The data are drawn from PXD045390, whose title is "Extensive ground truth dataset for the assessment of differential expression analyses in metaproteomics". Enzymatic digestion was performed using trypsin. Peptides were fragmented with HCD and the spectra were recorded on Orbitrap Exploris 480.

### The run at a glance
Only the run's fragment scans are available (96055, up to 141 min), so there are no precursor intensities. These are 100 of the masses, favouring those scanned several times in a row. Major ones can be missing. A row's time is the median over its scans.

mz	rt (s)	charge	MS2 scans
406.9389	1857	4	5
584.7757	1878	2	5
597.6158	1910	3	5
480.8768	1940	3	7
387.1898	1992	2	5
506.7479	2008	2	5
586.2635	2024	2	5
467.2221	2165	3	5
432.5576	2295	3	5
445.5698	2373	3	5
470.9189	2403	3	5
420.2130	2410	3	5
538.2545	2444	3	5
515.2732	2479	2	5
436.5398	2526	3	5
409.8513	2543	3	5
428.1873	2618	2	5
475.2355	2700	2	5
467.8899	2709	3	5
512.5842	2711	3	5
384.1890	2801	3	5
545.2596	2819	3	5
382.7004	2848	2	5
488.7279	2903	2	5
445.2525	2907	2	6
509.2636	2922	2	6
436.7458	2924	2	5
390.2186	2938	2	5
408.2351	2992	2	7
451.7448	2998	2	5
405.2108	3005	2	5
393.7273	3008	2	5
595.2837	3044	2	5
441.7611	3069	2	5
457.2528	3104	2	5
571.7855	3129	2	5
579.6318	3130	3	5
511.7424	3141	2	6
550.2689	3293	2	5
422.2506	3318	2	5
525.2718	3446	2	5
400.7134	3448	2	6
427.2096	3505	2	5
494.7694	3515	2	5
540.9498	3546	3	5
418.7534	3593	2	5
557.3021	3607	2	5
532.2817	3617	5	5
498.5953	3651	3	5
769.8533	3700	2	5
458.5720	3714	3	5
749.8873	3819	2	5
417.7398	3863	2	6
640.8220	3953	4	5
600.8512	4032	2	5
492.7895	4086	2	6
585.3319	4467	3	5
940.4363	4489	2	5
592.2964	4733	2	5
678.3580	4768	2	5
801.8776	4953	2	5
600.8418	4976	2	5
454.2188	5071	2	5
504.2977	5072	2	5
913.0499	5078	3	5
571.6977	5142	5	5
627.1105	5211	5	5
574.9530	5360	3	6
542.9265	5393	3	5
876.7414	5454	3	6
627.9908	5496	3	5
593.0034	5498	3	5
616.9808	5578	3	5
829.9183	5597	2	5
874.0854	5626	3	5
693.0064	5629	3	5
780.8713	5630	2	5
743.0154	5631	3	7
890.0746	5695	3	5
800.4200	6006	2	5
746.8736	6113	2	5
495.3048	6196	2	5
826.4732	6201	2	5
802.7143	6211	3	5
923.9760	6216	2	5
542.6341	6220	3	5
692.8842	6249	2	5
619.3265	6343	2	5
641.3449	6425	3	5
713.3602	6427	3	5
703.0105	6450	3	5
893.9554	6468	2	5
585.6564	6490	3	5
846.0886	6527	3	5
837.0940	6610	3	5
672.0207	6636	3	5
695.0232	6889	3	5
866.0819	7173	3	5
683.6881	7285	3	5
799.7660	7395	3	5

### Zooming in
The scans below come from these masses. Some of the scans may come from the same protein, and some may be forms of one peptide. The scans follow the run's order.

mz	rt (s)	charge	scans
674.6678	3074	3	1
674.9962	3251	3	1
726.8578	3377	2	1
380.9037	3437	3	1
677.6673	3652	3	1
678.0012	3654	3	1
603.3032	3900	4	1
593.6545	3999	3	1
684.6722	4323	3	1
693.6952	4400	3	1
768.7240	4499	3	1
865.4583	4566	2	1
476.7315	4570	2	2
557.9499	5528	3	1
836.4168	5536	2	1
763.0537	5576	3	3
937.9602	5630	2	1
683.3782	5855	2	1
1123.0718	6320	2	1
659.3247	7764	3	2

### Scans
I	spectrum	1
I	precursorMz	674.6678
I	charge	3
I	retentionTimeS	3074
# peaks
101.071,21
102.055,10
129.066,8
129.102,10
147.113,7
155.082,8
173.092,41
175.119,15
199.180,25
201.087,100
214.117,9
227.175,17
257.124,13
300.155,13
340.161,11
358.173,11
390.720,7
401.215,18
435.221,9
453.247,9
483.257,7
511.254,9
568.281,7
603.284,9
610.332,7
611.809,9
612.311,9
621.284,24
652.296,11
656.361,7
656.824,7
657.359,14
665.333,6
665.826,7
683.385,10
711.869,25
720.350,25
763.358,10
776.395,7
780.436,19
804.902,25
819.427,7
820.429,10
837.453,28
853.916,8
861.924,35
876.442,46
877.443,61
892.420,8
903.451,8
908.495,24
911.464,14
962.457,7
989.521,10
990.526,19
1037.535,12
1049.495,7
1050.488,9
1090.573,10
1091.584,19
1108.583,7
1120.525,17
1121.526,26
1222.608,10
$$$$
Annotation: 175.119 (y1 +R), 401.215 (y3 +PE), 683.385 (y6 +PGK), 780.436 (y7 +P), 390.720 (y7^2), 837.453 (y8 +G), 908.495 (y9 +A), 1037.535 (y10 +E), 1108.583 (y11 +A), 1222.608 (y12 +N), 611.809 (y12^2), 711.869 (y14^2 +SL), 776.395 (y15^2 +E), 804.902 (y16^2 +G), 861.924 (y17^2 +N), 911.464 (y18^2 +V), 201.087 (b2 +AE), 300.155 (b3 +V), 820.429 (y8-NH3), 1090.573 (y11-H2O), 173.092 (a2), 155.082 (internal GP), 214.117 (internal VN), 102.055 (E immonium), 612.311 (y12^2 M+1)
Likeliest peptide: AEVNGESLNAEAGPPGKPER
Conf.: 0.99
Protein: GntR family transcriptional regulator (pRL90107, Q1M8R9, Rhizobium johnstonii)
Probably mixed in: AGQTLGVVGESGSGK (2+, m/z 673.85): 129.066 (b2), 147.113 (y1), 257.124 (b3), 358.173 (b4), 435.221 (y5), 621.284 (y7), 720.350 (y8), 876.442 (y10), 989.521 (y11)

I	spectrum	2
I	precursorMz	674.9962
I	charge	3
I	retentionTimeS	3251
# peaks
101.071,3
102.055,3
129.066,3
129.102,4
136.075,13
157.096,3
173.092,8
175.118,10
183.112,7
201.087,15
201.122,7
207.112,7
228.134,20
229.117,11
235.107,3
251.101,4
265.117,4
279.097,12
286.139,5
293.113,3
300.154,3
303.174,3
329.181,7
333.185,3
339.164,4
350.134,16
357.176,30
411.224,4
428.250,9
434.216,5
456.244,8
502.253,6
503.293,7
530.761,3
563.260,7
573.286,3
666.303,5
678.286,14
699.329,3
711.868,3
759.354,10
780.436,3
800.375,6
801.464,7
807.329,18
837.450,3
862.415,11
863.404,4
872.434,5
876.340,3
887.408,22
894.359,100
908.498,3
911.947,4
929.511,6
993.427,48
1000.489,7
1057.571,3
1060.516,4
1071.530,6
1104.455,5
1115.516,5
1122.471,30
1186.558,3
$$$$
Against scan 1, this peptide measures about 0.99 Da heavier. The peaks in common include scan 1's b2, b3, y1, y7, y8, y9 and y14^2. Moved by the same mass, divided by the ion's charge: scan 1's y17^2 to 862.415, y18^2 to 911.947.
Annotation: 175.118 (y1 +R), 780.436 (y7), 837.450 (y8 +G), 908.498 (y9 +A), 711.868 (y14^2), 862.415 (y17^2 +N[Deamidated]GE), 911.947 (y18^2 +V), 201.087 (b2 +AE), 300.154 (b3 +V), 333.185 (y6-H2O^2), 173.092 (a2), 102.055 (E immonium)
Likeliest peptide: AEVN[Deamidated]GESLNAEAGPPGKPER
Conf.: 0.75
Next best: none of these 0.25
Protein: GntR family transcriptional regulator (pRL90107, Q1M8R9, Rhizobium johnstonii), if the peptide is right

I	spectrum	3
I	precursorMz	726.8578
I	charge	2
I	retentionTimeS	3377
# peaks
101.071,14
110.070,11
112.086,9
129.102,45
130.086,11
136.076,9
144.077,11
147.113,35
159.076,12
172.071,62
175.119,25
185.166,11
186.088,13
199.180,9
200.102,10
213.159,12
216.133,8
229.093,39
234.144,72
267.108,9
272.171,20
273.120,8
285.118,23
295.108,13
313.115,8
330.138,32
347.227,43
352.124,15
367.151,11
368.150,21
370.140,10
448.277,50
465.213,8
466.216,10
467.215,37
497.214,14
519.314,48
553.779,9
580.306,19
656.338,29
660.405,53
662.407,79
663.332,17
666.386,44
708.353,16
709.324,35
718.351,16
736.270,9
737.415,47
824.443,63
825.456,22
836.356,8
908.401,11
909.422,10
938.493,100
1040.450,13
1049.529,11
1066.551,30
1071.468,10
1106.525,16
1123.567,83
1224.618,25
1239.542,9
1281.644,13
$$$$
Annotation: 147.113 (y1 +K), 234.144 (y2 +S), 347.227 (y3 +L), 448.277 (y4 +T), 519.314 (y5 +A), 666.386 (y6 +F), 737.415 (y7 +A), 824.443 (y8 +S), 938.493 (y9 +N), 1066.551 (y10 +Q), 1123.567 (y11 +G), 1224.618 (y12 +T), 1281.644 (y13 +G), 172.071 (b2 +NG), 229.093 (b3 +G), 330.138 (b4 +T), 129.102 (y1-H2O), 130.086 (y1-NH3), 216.133 (y2-H2O), 1049.529 (y10-NH3), 553.779 (y11-NH3^2), 313.115 (b4-NH3), 370.140 (b5-NH3), 497.214 (b6-H2O), 144.077 (a2), 718.351 (precursor-NH3^2), 159.076 (internal GT), 186.088 (internal GQ), 273.120 (internal NSA), 101.071 (Q immonium)
Likeliest peptide: NGGTGQNSAFATLSK
Conf.: 0.99
Protein: Polysaccharidase secreted via PrsDE Type I exporter (plyB, Q1MEW2, Rhizobium johnstonii)

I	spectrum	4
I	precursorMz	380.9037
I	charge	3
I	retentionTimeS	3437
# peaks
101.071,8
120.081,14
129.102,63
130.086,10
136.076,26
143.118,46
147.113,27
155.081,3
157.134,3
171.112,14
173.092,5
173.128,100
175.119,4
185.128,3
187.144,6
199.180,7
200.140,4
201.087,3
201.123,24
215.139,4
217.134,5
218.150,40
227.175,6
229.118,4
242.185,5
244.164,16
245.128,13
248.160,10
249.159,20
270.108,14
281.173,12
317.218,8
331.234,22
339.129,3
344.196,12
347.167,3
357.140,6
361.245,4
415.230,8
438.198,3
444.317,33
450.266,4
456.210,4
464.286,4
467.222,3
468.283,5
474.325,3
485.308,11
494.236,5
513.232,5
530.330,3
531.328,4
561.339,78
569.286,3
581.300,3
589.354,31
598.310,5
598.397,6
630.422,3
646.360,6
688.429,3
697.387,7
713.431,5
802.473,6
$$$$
Annotation: 147.113 (y1 +K), 218.150 (y2 +A), 331.234 (y3 +L), 444.317 (y4 +L), 630.422 (y6 +SV), 802.473 (y8 +GD), 450.266 (y9^2 +P), 242.185 (b2 +LK), 598.310 (b6), 697.387 (b7 +V), 129.102 (y1-H2O), 130.086 (y1-NH3), 200.140 (y2-H2O), 201.123 (y2-NH3), 581.300 (b6-NH3), 270.108 (internal PGD), 357.140 (internal PGDS), 456.210 (internal PGDSV)
Likeliest peptide: LKPGDSVLLAK
Conf.: 0.99
Protein: Polysaccharidase secreted via PrsDE Type I exporter (plyB, Q1MEW2, Rhizobium johnstonii)

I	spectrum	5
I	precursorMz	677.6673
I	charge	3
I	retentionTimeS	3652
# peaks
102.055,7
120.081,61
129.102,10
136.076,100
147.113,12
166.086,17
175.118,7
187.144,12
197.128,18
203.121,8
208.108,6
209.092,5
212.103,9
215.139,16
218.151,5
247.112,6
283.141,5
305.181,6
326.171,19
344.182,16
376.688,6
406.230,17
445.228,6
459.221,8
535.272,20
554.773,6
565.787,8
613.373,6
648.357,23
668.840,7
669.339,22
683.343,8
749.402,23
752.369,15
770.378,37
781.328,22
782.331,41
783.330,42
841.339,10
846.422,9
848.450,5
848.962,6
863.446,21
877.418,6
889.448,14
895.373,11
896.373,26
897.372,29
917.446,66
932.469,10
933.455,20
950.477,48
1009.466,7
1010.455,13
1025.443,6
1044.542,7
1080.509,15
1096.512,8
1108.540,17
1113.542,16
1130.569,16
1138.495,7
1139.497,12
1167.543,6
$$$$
Annotation: 147.113 (y1 +K), 305.181 (y3 +GT), 406.230 (y4 +T), 535.272 (y5 +E), 648.357 (y6 +I), 749.402 (y7 +T), 863.446 (y8 +N), 950.477 (y9 +S), 1113.542 (y10 +Y), 683.343 (b7), 770.378 (b8 +S), 917.446 (b9 +F), 1080.509 (b10 +Y), 1167.543 (b11 +S), 129.102 (y1-H2O), 846.422 (y8-NH3), 932.469 (y9-H2O), 933.455 (y9-NH3), 1096.512 (y10-NH3), 752.369 (b8-H2O), 376.688 (b8-H2O^2), 889.448 (a9), 187.144 (internal TI-CO), 197.128 (internal TI-H2O), 215.139 (internal TI), 326.171 (internal TIE-H2O), 344.182 (internal TIE), 445.228 (internal TIET), 102.055 (E immonium), 120.081 (F immonium), 136.076 (Y immonium)
Likeliest peptide: VDRPASGSFYSNTIETGTK isolated at M+1
Conf.: 0.99
Protein: Polysaccharidase secreted via PrsDE Type I exporter (plyB, Q1MEW2, Rhizobium johnstonii)

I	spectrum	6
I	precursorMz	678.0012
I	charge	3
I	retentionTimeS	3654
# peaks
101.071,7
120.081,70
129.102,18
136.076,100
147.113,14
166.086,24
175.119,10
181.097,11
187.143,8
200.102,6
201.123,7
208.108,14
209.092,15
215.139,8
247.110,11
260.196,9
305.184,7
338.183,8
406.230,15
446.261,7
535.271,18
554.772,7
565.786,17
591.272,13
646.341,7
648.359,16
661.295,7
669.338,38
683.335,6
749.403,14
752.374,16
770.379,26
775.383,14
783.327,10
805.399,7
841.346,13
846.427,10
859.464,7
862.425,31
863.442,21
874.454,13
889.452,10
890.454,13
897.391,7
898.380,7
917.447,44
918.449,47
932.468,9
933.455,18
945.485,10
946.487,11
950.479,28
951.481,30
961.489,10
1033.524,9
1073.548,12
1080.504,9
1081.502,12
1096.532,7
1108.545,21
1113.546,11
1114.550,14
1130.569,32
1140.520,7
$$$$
Annotation: 147.113 (y1 +K), 305.184 (y3 +GT), 406.230 (y4 +T), 535.271 (y5 +E), 648.359 (y6 +I), 749.403 (y7 +T), 863.442 (y8 +N), 950.479 (y9 +S), 1113.546 (y10 +Y), 770.379 (b8), 917.447 (b9 +F), 1080.504 (b10 +Y), 129.102 (y1-H2O), 846.427 (y8-NH3), 932.468 (y9-H2O), 933.455 (y9-NH3), 752.374 (b8-H2O), 889.452 (a9), 187.143 (internal TI-CO), 215.139 (internal TI), 120.081 (F immonium), 136.076 (Y immonium), 890.454 (a9 M+1), 918.449 (b9 M+1), 951.481 (y9 M+1), 1081.502 (b10 M+1), 1114.550 (y10 M+1)
Likeliest peptide: VDRPASGSFYSNTIETGTK isolated at M+2
Conf.: 0.99
Protein: Polysaccharidase secreted via PrsDE Type I exporter (plyB, Q1MEW2, Rhizobium johnstonii)

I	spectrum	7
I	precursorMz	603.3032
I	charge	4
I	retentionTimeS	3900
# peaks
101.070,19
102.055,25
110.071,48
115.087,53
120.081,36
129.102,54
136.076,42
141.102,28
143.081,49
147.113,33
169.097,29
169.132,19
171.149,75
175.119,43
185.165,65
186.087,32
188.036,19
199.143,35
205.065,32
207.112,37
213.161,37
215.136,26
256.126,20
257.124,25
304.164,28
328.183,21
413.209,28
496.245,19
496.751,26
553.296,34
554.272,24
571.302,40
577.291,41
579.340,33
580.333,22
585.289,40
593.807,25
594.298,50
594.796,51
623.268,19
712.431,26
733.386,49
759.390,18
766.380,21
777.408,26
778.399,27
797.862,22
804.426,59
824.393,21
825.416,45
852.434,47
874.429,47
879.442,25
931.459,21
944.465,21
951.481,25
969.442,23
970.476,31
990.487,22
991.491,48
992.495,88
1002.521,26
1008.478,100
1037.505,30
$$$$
Annotation: 147.113 (y1 +K), 304.164 (y5^2), 1008.478 (y9), 205.065 (b2 +GM[Oxidation]), 577.291 (b5 +IMK), 733.386 (b6 +R), 804.426 (b7 +A), 129.102 (y1-H2O), 990.487 (y9-H2O), 102.055 (E immonium)
Likeliest peptide: GM[Oxidation]IMKRAEAIGLDWGSAM[Oxidation]AELK
Conf.: 0.15
Next best: GM[Oxidation]IM[Oxidation]KRAEAIGLDWGSAMAELK 0.10; none of these 0.75
Too few site-determining ions to place the modification firmly.
Protein: Methyltransferase domain-containing protein (CHLRE_06g259401v5, A0A2K3DML9, Chlamydomonas reinhardtii), if the peptide is right

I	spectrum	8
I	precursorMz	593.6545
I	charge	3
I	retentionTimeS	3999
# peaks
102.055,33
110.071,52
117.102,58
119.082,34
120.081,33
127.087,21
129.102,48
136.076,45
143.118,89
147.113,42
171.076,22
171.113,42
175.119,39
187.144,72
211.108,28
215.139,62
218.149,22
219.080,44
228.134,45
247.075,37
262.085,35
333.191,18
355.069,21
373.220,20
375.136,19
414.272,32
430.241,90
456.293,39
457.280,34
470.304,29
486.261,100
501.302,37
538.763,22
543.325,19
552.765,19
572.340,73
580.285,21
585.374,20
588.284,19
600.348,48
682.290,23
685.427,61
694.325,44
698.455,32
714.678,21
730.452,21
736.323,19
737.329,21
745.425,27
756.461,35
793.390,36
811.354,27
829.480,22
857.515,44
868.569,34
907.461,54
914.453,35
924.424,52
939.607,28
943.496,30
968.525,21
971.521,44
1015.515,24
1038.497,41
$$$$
Annotation: 147.113 (y1 +K), 218.149 (y2 +A), 414.272 (y4 +PV), 501.302 (y5 +S), 572.340 (y6 +A), 685.427 (y7 +L), 756.461 (y8 +A), 857.515 (y9 +T), 580.285 (b6), 694.325 (b7 +N), 793.390 (b8 +V), 129.102 (y1-H2O), 538.763 (b11-H2O^2), 102.055 (E immonium), 110.071 (H immonium)
Likeliest peptide: GNHTVANVETALASPVAK
Conf.: 0.99
Protein: Polysaccharidase secreted via PrsDE Type I exporter (plyB, Q1MEW2, Rhizobium johnstonii)
Probably mixed in: DMAGLLKPAAAK (2+, m/z 593.34): 247.075 (b2), 375.136 (b4), 457.280 (y5), 585.374 (y6), 698.455 (y7), 968.525 (b10)

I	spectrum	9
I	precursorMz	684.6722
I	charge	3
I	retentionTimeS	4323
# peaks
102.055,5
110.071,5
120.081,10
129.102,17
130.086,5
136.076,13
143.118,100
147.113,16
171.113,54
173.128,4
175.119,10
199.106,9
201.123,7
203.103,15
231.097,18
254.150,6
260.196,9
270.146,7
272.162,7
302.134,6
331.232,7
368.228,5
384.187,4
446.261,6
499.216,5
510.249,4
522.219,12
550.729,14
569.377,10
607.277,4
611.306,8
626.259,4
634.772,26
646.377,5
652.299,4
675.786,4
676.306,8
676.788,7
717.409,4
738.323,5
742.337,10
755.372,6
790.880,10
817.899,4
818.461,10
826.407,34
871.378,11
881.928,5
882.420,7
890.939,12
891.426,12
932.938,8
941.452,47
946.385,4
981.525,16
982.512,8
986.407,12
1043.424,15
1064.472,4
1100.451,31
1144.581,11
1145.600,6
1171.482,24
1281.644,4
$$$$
Annotation: 147.113 (y1 +K), 260.196 (y2 +L), 331.232 (y3 +A), 446.261 (y4 +D), 646.377 (y6 +SI), 717.409 (y7 +A), 818.461 (y8 +T), 981.525 (y9 +Y), 1144.581 (y10 +Y), 1281.644 (y11 +H), 755.372 (y13^2 +NN), 790.880 (y14^2 +A), 826.407 (y15^2 +A), 941.452 (y17^2 +TE), 171.113 (b2 +AV), 272.162 (b3 +T), 129.102 (y1-H2O), 130.086 (y1-NH3), 817.899 (y15-NH3^2), 881.928 (y16-H2O^2), 882.420 (y16-NH3^2), 932.938 (y17-NH3^2), 254.150 (b3-H2O), 738.323 (b14-H2O^2), 143.118 (a2), 173.128 (internal VT-CO), 201.123 (internal VT), 203.103 (internal TE-CO), 231.097 (internal TE), 302.134 (internal TEA), 102.055 (E immonium), 110.071 (H immonium), 136.076 (Y immonium)
Likeliest peptide: AVTEAANNHYYTASIDALK
Conf.: 0.99
Protein: GntR family transcriptional regulator (pRL90107, Q1M8R9, Rhizobium johnstonii)
Probably mixed in: TPANDEMTGFMR (2+, m/z 685.30): 175.119 (y1), 199.106 (b2), 270.146 (b3), 384.187 (b4), 499.216 (b5), 510.249 (y4), 742.337 (y6), 871.378 (y7), 986.407 (y8), 1100.451 (y9), 1171.482 (y10)

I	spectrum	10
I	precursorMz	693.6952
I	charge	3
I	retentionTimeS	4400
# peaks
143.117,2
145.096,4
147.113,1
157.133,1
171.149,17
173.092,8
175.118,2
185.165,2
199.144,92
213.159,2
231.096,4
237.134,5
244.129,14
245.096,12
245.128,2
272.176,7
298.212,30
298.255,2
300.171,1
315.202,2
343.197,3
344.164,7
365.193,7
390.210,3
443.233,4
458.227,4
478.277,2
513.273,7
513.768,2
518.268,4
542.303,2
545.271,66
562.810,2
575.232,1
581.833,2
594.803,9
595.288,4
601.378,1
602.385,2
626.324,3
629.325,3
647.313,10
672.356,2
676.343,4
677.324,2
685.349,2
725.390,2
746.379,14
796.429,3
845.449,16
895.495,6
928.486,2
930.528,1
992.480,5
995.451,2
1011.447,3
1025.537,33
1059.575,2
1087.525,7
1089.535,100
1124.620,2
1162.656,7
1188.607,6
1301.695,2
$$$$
Annotation: 147.113 (y1 +K), 626.324 (y5), 725.390 (y6 +V), 796.429 (y7 +A), 895.495 (y8 +V), 1162.656 (y11 +PAV), 581.833 (y11^2), 173.092 (b2 +TA), 244.129 (b3 +A), 343.197 (b4 +V), 145.096 (a2), 315.202 (a4)
Likeliest peptide: TAAVTEASADPAVVAVHDNLK
Conf.: 0.90
Protein: Polysaccharidase secreted via PrsDE Type I exporter (plyB, Q1MEW2, Rhizobium johnstonii)

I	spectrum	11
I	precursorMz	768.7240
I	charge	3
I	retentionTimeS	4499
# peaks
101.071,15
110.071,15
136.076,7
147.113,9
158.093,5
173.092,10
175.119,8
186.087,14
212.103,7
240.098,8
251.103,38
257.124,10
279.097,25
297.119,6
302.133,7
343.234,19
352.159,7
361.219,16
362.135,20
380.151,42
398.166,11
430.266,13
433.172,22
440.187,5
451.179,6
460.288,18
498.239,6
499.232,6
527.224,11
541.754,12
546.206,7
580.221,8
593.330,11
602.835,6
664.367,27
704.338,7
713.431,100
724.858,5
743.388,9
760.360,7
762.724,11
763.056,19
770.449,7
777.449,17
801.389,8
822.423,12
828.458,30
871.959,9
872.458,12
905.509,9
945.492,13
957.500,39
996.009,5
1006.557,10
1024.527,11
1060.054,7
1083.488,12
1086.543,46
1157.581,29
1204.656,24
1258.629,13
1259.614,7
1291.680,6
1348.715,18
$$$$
Annotation: 147.113 (y1 +K), 343.234 (y3 +PV), 430.266 (y4 +S), 593.330 (y5 +Y), 664.367 (y6 +A), 777.449 (y7 +L), 905.509 (y8 +Q), 1006.557 (y9 +T), 1204.656 (y11 +PT), 602.835 (y11^2), 1291.680 (y12 +S), 1348.715 (y13 +G), 743.388 (y14^2 +H), 822.423 (y16^2 +SA), 871.959 (y17^2 +V), 945.492 (y18^2 +F), 996.009 (y19^2 +T), 1024.527 (y20^2 +G), 1060.054 (y21^2 +A), 186.087 (b2 +QG), 257.124 (b3 +A), 240.098 (b3-NH3), 297.119 (b4-NH3), 398.166 (b5-NH3), 801.389 (b9-H2O), 498.239 (b11-H2O^2), 1083.488 (b12-NH3), 541.754 (b12-H2O^2), 101.071 (a1), 158.093 (a2), 762.724 (precursor-H2O^3), 763.056 (precursor-NH3^3), 251.103 (internal YS), 110.071 (H immonium), 136.076 (Y immonium), 872.458 (y17^2 M+1)
Likeliest peptide: QGAGTFVSAHGSPTTQLAYSPVK
Conf.: 0.99
Protein: GntR family transcriptional regulator (pRL90107, Q1M8R9, Rhizobium johnstonii)
Probably mixed in: DYTAEEDPGVVSVR (2+, m/z 768.86): 175.119 (y1), 279.097 (b2), 361.219 (y3), 460.288 (y4), 580.221 (b5), 713.431 (y7), 828.458 (y8), 957.500 (y9), 1086.543 (y10), 1157.581 (y11), 1258.629 (y12)

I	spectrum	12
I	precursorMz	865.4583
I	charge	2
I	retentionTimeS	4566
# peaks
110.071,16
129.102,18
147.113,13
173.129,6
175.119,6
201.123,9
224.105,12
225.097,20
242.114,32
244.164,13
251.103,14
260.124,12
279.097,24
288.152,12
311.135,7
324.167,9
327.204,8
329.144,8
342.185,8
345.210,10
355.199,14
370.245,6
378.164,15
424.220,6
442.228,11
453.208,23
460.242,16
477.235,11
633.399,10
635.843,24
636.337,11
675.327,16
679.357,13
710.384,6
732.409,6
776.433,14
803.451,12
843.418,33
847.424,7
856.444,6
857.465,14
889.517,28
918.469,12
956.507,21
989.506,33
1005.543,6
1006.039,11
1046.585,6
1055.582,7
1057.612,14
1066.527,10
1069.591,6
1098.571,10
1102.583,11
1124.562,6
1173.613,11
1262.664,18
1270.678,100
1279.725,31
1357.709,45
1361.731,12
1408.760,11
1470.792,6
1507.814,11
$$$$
Annotation: 147.113 (y1 +K), 732.409 (y6), 803.451 (y7 +A), 918.469 (y8 +D), 989.506 (y9 +A), 1102.583 (y10 +I), 1173.613 (y11 +A), 1270.678 (y12 +P), 635.843 (y12^2), 1357.709 (y13 +S), 679.357 (y13^2), 1470.792 (y14 +I), 260.124 (b3 +ATS), 460.242 (b5 +IS), 129.102 (y1-H2O), 242.114 (b3-H2O), 355.199 (b4-H2O), 442.228 (b5-H2O), 856.444 (precursor-H2O^2), 173.129 (internal SI-CO), 201.123 (internal SI), 110.071 (H immonium)
Likeliest peptide: ATSISPAIADAHTFTVK
Conf.: 0.99
Protein: Polysaccharidase secreted via PrsDE Type I exporter (plyB, Q1MEW2, Rhizobium johnstonii)

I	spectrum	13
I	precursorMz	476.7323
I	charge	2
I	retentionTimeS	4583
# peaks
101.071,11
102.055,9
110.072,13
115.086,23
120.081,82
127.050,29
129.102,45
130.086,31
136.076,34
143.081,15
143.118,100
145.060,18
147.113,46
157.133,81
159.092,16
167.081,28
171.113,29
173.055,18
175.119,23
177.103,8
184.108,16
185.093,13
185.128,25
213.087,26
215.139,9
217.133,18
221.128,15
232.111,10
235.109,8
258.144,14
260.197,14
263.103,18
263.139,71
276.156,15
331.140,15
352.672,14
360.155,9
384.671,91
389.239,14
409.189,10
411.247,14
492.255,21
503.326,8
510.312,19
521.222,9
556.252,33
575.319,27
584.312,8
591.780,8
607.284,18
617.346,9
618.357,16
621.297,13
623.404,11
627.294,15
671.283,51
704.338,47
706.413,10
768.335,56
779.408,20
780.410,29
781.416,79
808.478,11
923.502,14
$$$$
Annotation: 147.113 (y1 +K), 276.156 (y2 +E), 389.239 (y3 +I), 575.319 (y4 +W), 779.408 (y6 +GF), 173.055 (b2 +GD), 129.102 (y1-H2O), 130.086 (y1-NH3), 258.144 (y2-H2O), 145.060 (a2), 102.055 (E immonium), 120.081 (F immonium), 159.092 (W immonium), 780.410 (y6 M+1)
Likeliest peptide: GDGFWIEK isolated at M+1
Conf.: 0.90
Protein: Polysaccharidase secreted via PrsDE Type I exporter (plyB, Q1MEW2, Rhizobium johnstonii)
Probably mixed in: ALPDFSM[Oxidation]R (2+, m/z 476.73): 175.119 (y1), 185.128 (b2), 409.189 (y3), 556.252 (y4), 671.283 (y5), 768.335 (y6)

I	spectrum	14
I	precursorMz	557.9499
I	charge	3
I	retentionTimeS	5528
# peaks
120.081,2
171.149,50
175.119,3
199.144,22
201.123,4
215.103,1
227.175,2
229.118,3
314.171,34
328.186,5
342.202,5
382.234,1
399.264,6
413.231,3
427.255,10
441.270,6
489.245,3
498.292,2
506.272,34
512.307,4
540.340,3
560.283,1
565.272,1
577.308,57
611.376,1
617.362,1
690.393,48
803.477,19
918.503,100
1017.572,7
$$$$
Annotation: 617.362 (y6), 565.272 (b5), 120.081 (F immonium)
Likeliest peptide: VHDNVFDDLSQAALK
Conf.: 0.60
Next best: none of these 0.40
Protein: Polysaccharidase secreted via PrsDE Type I exporter (plyB, Q1MEW2, Rhizobium johnstonii), if the peptide is right

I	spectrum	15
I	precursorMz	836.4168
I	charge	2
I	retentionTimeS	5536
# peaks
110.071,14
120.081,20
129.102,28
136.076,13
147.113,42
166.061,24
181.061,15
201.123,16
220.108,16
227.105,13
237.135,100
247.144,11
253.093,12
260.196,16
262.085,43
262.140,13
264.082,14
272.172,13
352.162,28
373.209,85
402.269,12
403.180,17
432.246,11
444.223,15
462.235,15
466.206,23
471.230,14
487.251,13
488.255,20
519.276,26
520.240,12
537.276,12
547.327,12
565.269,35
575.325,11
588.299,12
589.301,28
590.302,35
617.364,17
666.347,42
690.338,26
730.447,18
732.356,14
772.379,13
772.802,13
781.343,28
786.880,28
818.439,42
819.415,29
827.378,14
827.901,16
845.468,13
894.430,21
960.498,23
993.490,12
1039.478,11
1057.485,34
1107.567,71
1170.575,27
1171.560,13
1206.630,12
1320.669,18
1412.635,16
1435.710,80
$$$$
Annotation: 147.113 (y1 +K), 260.196 (y2 +L), 402.269 (y4 +AA), 617.364 (y6 +SQ), 730.447 (y7 +L), 845.468 (y8 +D), 960.498 (y9 +D), 1107.567 (y10 +F), 1206.630 (y11 +V), 1320.669 (y12 +N), 1435.710 (y13 +D), 786.880 (y14^2 +H), 237.135 (b2 +VH), 352.162 (b3 +D), 466.206 (b4 +N), 565.269 (b5 +V), 827.378 (b7 +FD), 1412.635 (b13), 129.102 (y1-H2O), 537.276 (a5), 827.901 (precursor-NH3^2), 201.123 (internal LS), 247.144 (internal VF), 253.093 (internal HD), 110.071 (H immonium), 120.081 (F immonium)
Likeliest peptide: VHDNVFDDLSQAALK
Conf.: 0.99
Protein: Polysaccharidase secreted via PrsDE Type I exporter (plyB, Q1MEW2, Rhizobium johnstonii)

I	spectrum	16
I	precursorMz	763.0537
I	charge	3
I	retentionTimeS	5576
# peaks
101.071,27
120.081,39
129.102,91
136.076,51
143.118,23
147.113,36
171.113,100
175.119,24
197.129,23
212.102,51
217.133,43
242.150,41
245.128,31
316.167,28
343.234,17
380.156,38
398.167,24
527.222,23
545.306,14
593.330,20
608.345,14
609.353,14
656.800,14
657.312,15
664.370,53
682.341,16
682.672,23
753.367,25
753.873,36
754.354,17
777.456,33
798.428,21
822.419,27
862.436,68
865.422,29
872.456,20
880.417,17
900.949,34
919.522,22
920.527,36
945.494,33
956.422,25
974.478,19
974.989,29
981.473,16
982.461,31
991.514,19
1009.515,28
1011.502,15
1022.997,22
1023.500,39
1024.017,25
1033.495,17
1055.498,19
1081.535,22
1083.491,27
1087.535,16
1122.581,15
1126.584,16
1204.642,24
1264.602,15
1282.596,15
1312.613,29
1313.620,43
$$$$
Against scan 11, this peptide measures about 17.01 Da lighter. Recurring here: scan 11's y1, y3, y5, y6, y7, y11, y16^2 and y18^2.
Annotation: 147.113 (y1 +K), 343.234 (y3 +PV), 593.330 (y5 +YS), 664.370 (y6 +A), 777.456 (y7 +L), 1204.642 (y11), 822.419 (y16^2), 945.494 (y18^2 +FV), 398.167 (b5), 1083.491 (b12), 129.102 (y1-H2O), 545.306 (y10-H2O^2), 380.156 (b5-H2O), 527.222 (b6-H2O), 212.102 (a3), 1055.498 (a12), 101.071 (Q immonium), 120.081 (F immonium), 136.076 (Y immonium)
Likeliest peptide: [Gln->pyro-Glu]-QGAGTFVSAHGSPTTQLAYSPVK
Conf.: 0.90
Protein: GntR family transcriptional regulator (pRL90107, Q1M8R9, Rhizobium johnstonii)

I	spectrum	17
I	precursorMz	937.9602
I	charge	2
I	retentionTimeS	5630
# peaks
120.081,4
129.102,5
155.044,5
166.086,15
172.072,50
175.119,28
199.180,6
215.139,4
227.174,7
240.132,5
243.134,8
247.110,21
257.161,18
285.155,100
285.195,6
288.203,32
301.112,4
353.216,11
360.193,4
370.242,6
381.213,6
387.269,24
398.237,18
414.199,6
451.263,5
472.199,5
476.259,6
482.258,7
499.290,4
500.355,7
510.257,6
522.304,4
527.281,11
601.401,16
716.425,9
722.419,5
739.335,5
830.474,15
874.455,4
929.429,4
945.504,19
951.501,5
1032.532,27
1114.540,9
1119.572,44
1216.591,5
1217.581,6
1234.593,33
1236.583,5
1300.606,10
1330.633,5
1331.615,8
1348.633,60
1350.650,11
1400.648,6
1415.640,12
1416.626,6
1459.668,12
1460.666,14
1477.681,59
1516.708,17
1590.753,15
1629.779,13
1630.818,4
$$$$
Annotation: 175.119 (y1 +R), 288.203 (y2 +L), 387.269 (y3 +V), 500.355 (y4 +L), 601.401 (y5 +T), 716.425 (y6 +D), 830.474 (y7 +N), 945.504 (y8 +D), 1032.532 (y9 +S), 1119.572 (y10 +S), 1234.593 (y11 +D), 1348.633 (y12 +N), 1477.681 (y13 +E), 739.335 (y13^2), 1590.753 (y14 +L), 172.072 (b2 +GN), 285.155 (b3 +L), 398.237 (b4 +L), 527.281 (b5 +E), 370.242 (y3-NH3), 1216.591 (y11-H2O), 1217.581 (y11-NH3), 1330.633 (y12-H2O), 1331.615 (y12-NH3), 1459.668 (y13-H2O), 1460.666 (y13-NH3), 155.044 (b2-NH3), 381.213 (b4-NH3), 510.257 (b5-NH3), 257.161 (a3), 499.290 (a5), 929.429 (precursor-NH3^2), 199.180 (internal LL-CO), 215.139 (internal TL), 227.174 (internal LL), 243.134 (internal LE)
Likeliest peptide: GNLLENDSSDNDTLVLR
Conf.: 0.99
Protein: Polysaccharidase secreted via PrsDE Type I exporter (plyB, Q1MEW2, Rhizobium johnstonii)

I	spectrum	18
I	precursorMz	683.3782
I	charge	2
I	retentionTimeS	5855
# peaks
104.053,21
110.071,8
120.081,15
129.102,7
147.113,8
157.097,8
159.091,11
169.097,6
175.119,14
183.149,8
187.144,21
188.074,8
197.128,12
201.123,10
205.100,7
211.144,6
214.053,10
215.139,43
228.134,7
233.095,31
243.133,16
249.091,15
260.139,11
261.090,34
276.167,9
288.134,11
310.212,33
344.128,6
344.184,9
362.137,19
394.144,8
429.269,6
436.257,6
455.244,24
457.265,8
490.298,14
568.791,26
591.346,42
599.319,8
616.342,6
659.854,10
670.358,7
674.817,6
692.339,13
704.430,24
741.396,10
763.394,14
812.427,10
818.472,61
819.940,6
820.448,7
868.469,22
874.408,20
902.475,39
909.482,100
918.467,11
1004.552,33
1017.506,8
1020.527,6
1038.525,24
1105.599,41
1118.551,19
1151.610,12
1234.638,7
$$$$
Annotation: 147.113 (y1 +K), 436.257 (y4 +FAA), 599.319 (y5 +Y), 670.358 (y6 +A), 741.396 (y7 +A), 812.427 (y8 +A), 909.482 (y9 +P), 455.244 (y9^2), 1038.525 (y10 +E), 1151.610 (y11 +I), 215.139 (b2 +LT), 457.265 (b4 +IE), 129.102 (y1-H2O), 201.123 (y2-NH3), 1234.638 (y12-H2O), 197.128 (b2-H2O), 310.212 (b3-H2O), 187.144 (a2), 429.269 (a4), 344.184 (internal TIE), 120.081 (F immonium)
Likeliest peptide: LTIEPAAAYFAAK
Conf.: 0.99
Protein: GntR family transcriptional regulator (pRL90107, Q1M8R9, Rhizobium johnstonii)
Probably mixed in: METWNLTTLTR (2+, m/z 683.34): 175.119 (y1), 261.090 (b2), 276.167 (y2), 362.137 (b3), 490.298 (y4), 591.346 (y5), 704.430 (y6), 818.472 (y7), 1004.552 (y8), 1105.599 (y9)

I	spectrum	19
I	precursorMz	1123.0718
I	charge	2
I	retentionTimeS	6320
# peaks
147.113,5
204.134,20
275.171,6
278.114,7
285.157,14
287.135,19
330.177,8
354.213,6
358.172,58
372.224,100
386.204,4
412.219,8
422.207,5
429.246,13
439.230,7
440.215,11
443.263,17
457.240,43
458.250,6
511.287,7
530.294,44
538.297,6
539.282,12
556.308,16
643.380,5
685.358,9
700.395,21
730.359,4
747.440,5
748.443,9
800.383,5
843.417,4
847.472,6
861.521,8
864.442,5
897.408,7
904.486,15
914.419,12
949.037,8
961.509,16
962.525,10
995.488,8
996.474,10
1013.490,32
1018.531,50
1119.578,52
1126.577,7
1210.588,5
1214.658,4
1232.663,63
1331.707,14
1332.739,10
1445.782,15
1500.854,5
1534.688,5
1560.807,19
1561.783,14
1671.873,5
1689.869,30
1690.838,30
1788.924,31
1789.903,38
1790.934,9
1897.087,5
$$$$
Annotation: 147.113 (y1 +K), 204.134 (y2 +G), 275.171 (y3 +A), 372.224 (y4 +P), 443.263 (y5 +A), 530.294 (y6 +S), 643.380 (y7 +I), 700.395 (y8 +G), 847.472 (y9 +F), 904.486 (y10 +G), 961.509 (y11 +G), 1018.531 (y12 +G), 1119.578 (y13 +T), 1232.663 (y14 +L), 1445.782 (y16 +NV), 1560.807 (y17 +D), 1788.924 (y19 +VE), 287.135 (b3 +ATN), 358.172 (b4 +A), 457.240 (b5 +V), 556.308 (b6 +V), 685.358 (b7 +E), 800.383 (b8 +D), 914.419 (b9 +N), 1013.490 (b10 +V), 1126.577 (b11 +L), 354.213 (y4-H2O), 1214.658 (y14-H2O), 439.230 (b5-H2O), 440.215 (b5-NH3), 538.297 (b6-H2O), 539.282 (b6-NH3), 995.488 (b10-H2O), 996.474 (b10-NH3), 1210.588 (b12-NH3), 330.177 (a4), 429.246 (a5), 285.157 (internal NAV), 386.204 (internal TNAV)
Likeliest peptide: ATNAVVEDNVLTGGGFGISAPAGK
Conf.: 0.99
Protein: Polysaccharidase secreted via PrsDE Type I exporter (plyB, Q1MEW2, Rhizobium johnstonii)

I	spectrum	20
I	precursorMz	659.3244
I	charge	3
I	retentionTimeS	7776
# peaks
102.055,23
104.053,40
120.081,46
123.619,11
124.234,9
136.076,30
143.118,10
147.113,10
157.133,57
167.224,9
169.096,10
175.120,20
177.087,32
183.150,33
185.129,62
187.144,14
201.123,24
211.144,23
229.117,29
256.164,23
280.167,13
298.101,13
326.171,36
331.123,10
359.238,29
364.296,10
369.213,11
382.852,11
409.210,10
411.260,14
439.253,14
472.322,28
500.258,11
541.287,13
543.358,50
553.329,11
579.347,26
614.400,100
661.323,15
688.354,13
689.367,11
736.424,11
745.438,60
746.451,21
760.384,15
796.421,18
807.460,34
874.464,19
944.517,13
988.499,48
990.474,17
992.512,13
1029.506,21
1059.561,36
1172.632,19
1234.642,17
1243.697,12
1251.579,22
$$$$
Annotation: none
Likeliest peptide: no peptide assigned

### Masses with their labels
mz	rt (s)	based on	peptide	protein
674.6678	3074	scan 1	AEVNGESLNAEAGPPGKPER	GntR family transcriptional regulator (Q1M8R9)
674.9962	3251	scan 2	AEVN[Deamidated]GESLNAEAGPPGKPER (uncertain)	GntR family transcriptional regulator (Q1M8R9), if the peptide is right
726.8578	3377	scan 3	NGGTGQNSAFATLSK	plyB
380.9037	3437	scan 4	LKPGDSVLLAK	plyB
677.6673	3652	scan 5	VDRPASGSFYSNTIETGTK isolated at M+1	plyB
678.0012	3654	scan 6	VDRPASGSFYSNTIETGTK isolated at M+2	plyB
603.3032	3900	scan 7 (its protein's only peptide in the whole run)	GM[Oxidation]IMKRAEAIGLDWGSAM[Oxidation]AELK (only a guess)	Methyltransferase domain-containing protein (A0A2K3DML9), if the peptide is right (rests on one peptide)
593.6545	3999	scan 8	GNHTVANVETALASPVAK	plyB
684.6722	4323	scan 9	AVTEAANNHYYTASIDALK	GntR family transcriptional regulator (Q1M8R9)
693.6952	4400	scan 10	TAAVTEASADPAVVAVHDNLK	plyB
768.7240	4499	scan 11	QGAGTFVSAHGSPTTQLAYSPVK	GntR family transcriptional regulator (Q1M8R9)
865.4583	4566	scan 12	ATSISPAIADAHTFTVK	plyB
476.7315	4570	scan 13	GDGFWIEK isolated at M+1	plyB
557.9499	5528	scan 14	VHDNVFDDLSQAALK (uncertain)	plyB, if the peptide is right
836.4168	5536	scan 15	VHDNVFDDLSQAALK	plyB
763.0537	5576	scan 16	[Gln->pyro-Glu]-QGAGTFVSAHGSPTTQLAYSPVK	GntR family transcriptional regulator (Q1M8R9)
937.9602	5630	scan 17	GNLLENDSSDNDTLVLR	plyB
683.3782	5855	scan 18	LTIEPAAAYFAAK	GntR family transcriptional regulator (Q1M8R9)
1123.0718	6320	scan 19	ATNAVVEDNVLTGGGFGISAPAGK	plyB
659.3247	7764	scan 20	unassigned	-

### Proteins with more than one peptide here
- Scans 1, 9, 11, 16 and 18: 4 peptides of GntR family transcriptional regulator (pRL90107, Q1M8R9, Rhizobium johnstonii). These scans cover residues 2-21, 84-106, 119-131 and 168-186 of its 254 residues. Scan 2 may belong here too.
- Scans 3, 4, 5, 6, 8, 10, 12, 13, 15, 17 and 19: 10 peptides of Polysaccharidase secreted via PrsDE Type I exporter (plyB, Q1MEW2, Rhizobium johnstonii). These scans cover residues 15-29, 35-45, 155-162, 216-239, 302-391 and 402-418 of its 495 residues. Scan 14 may belong here too.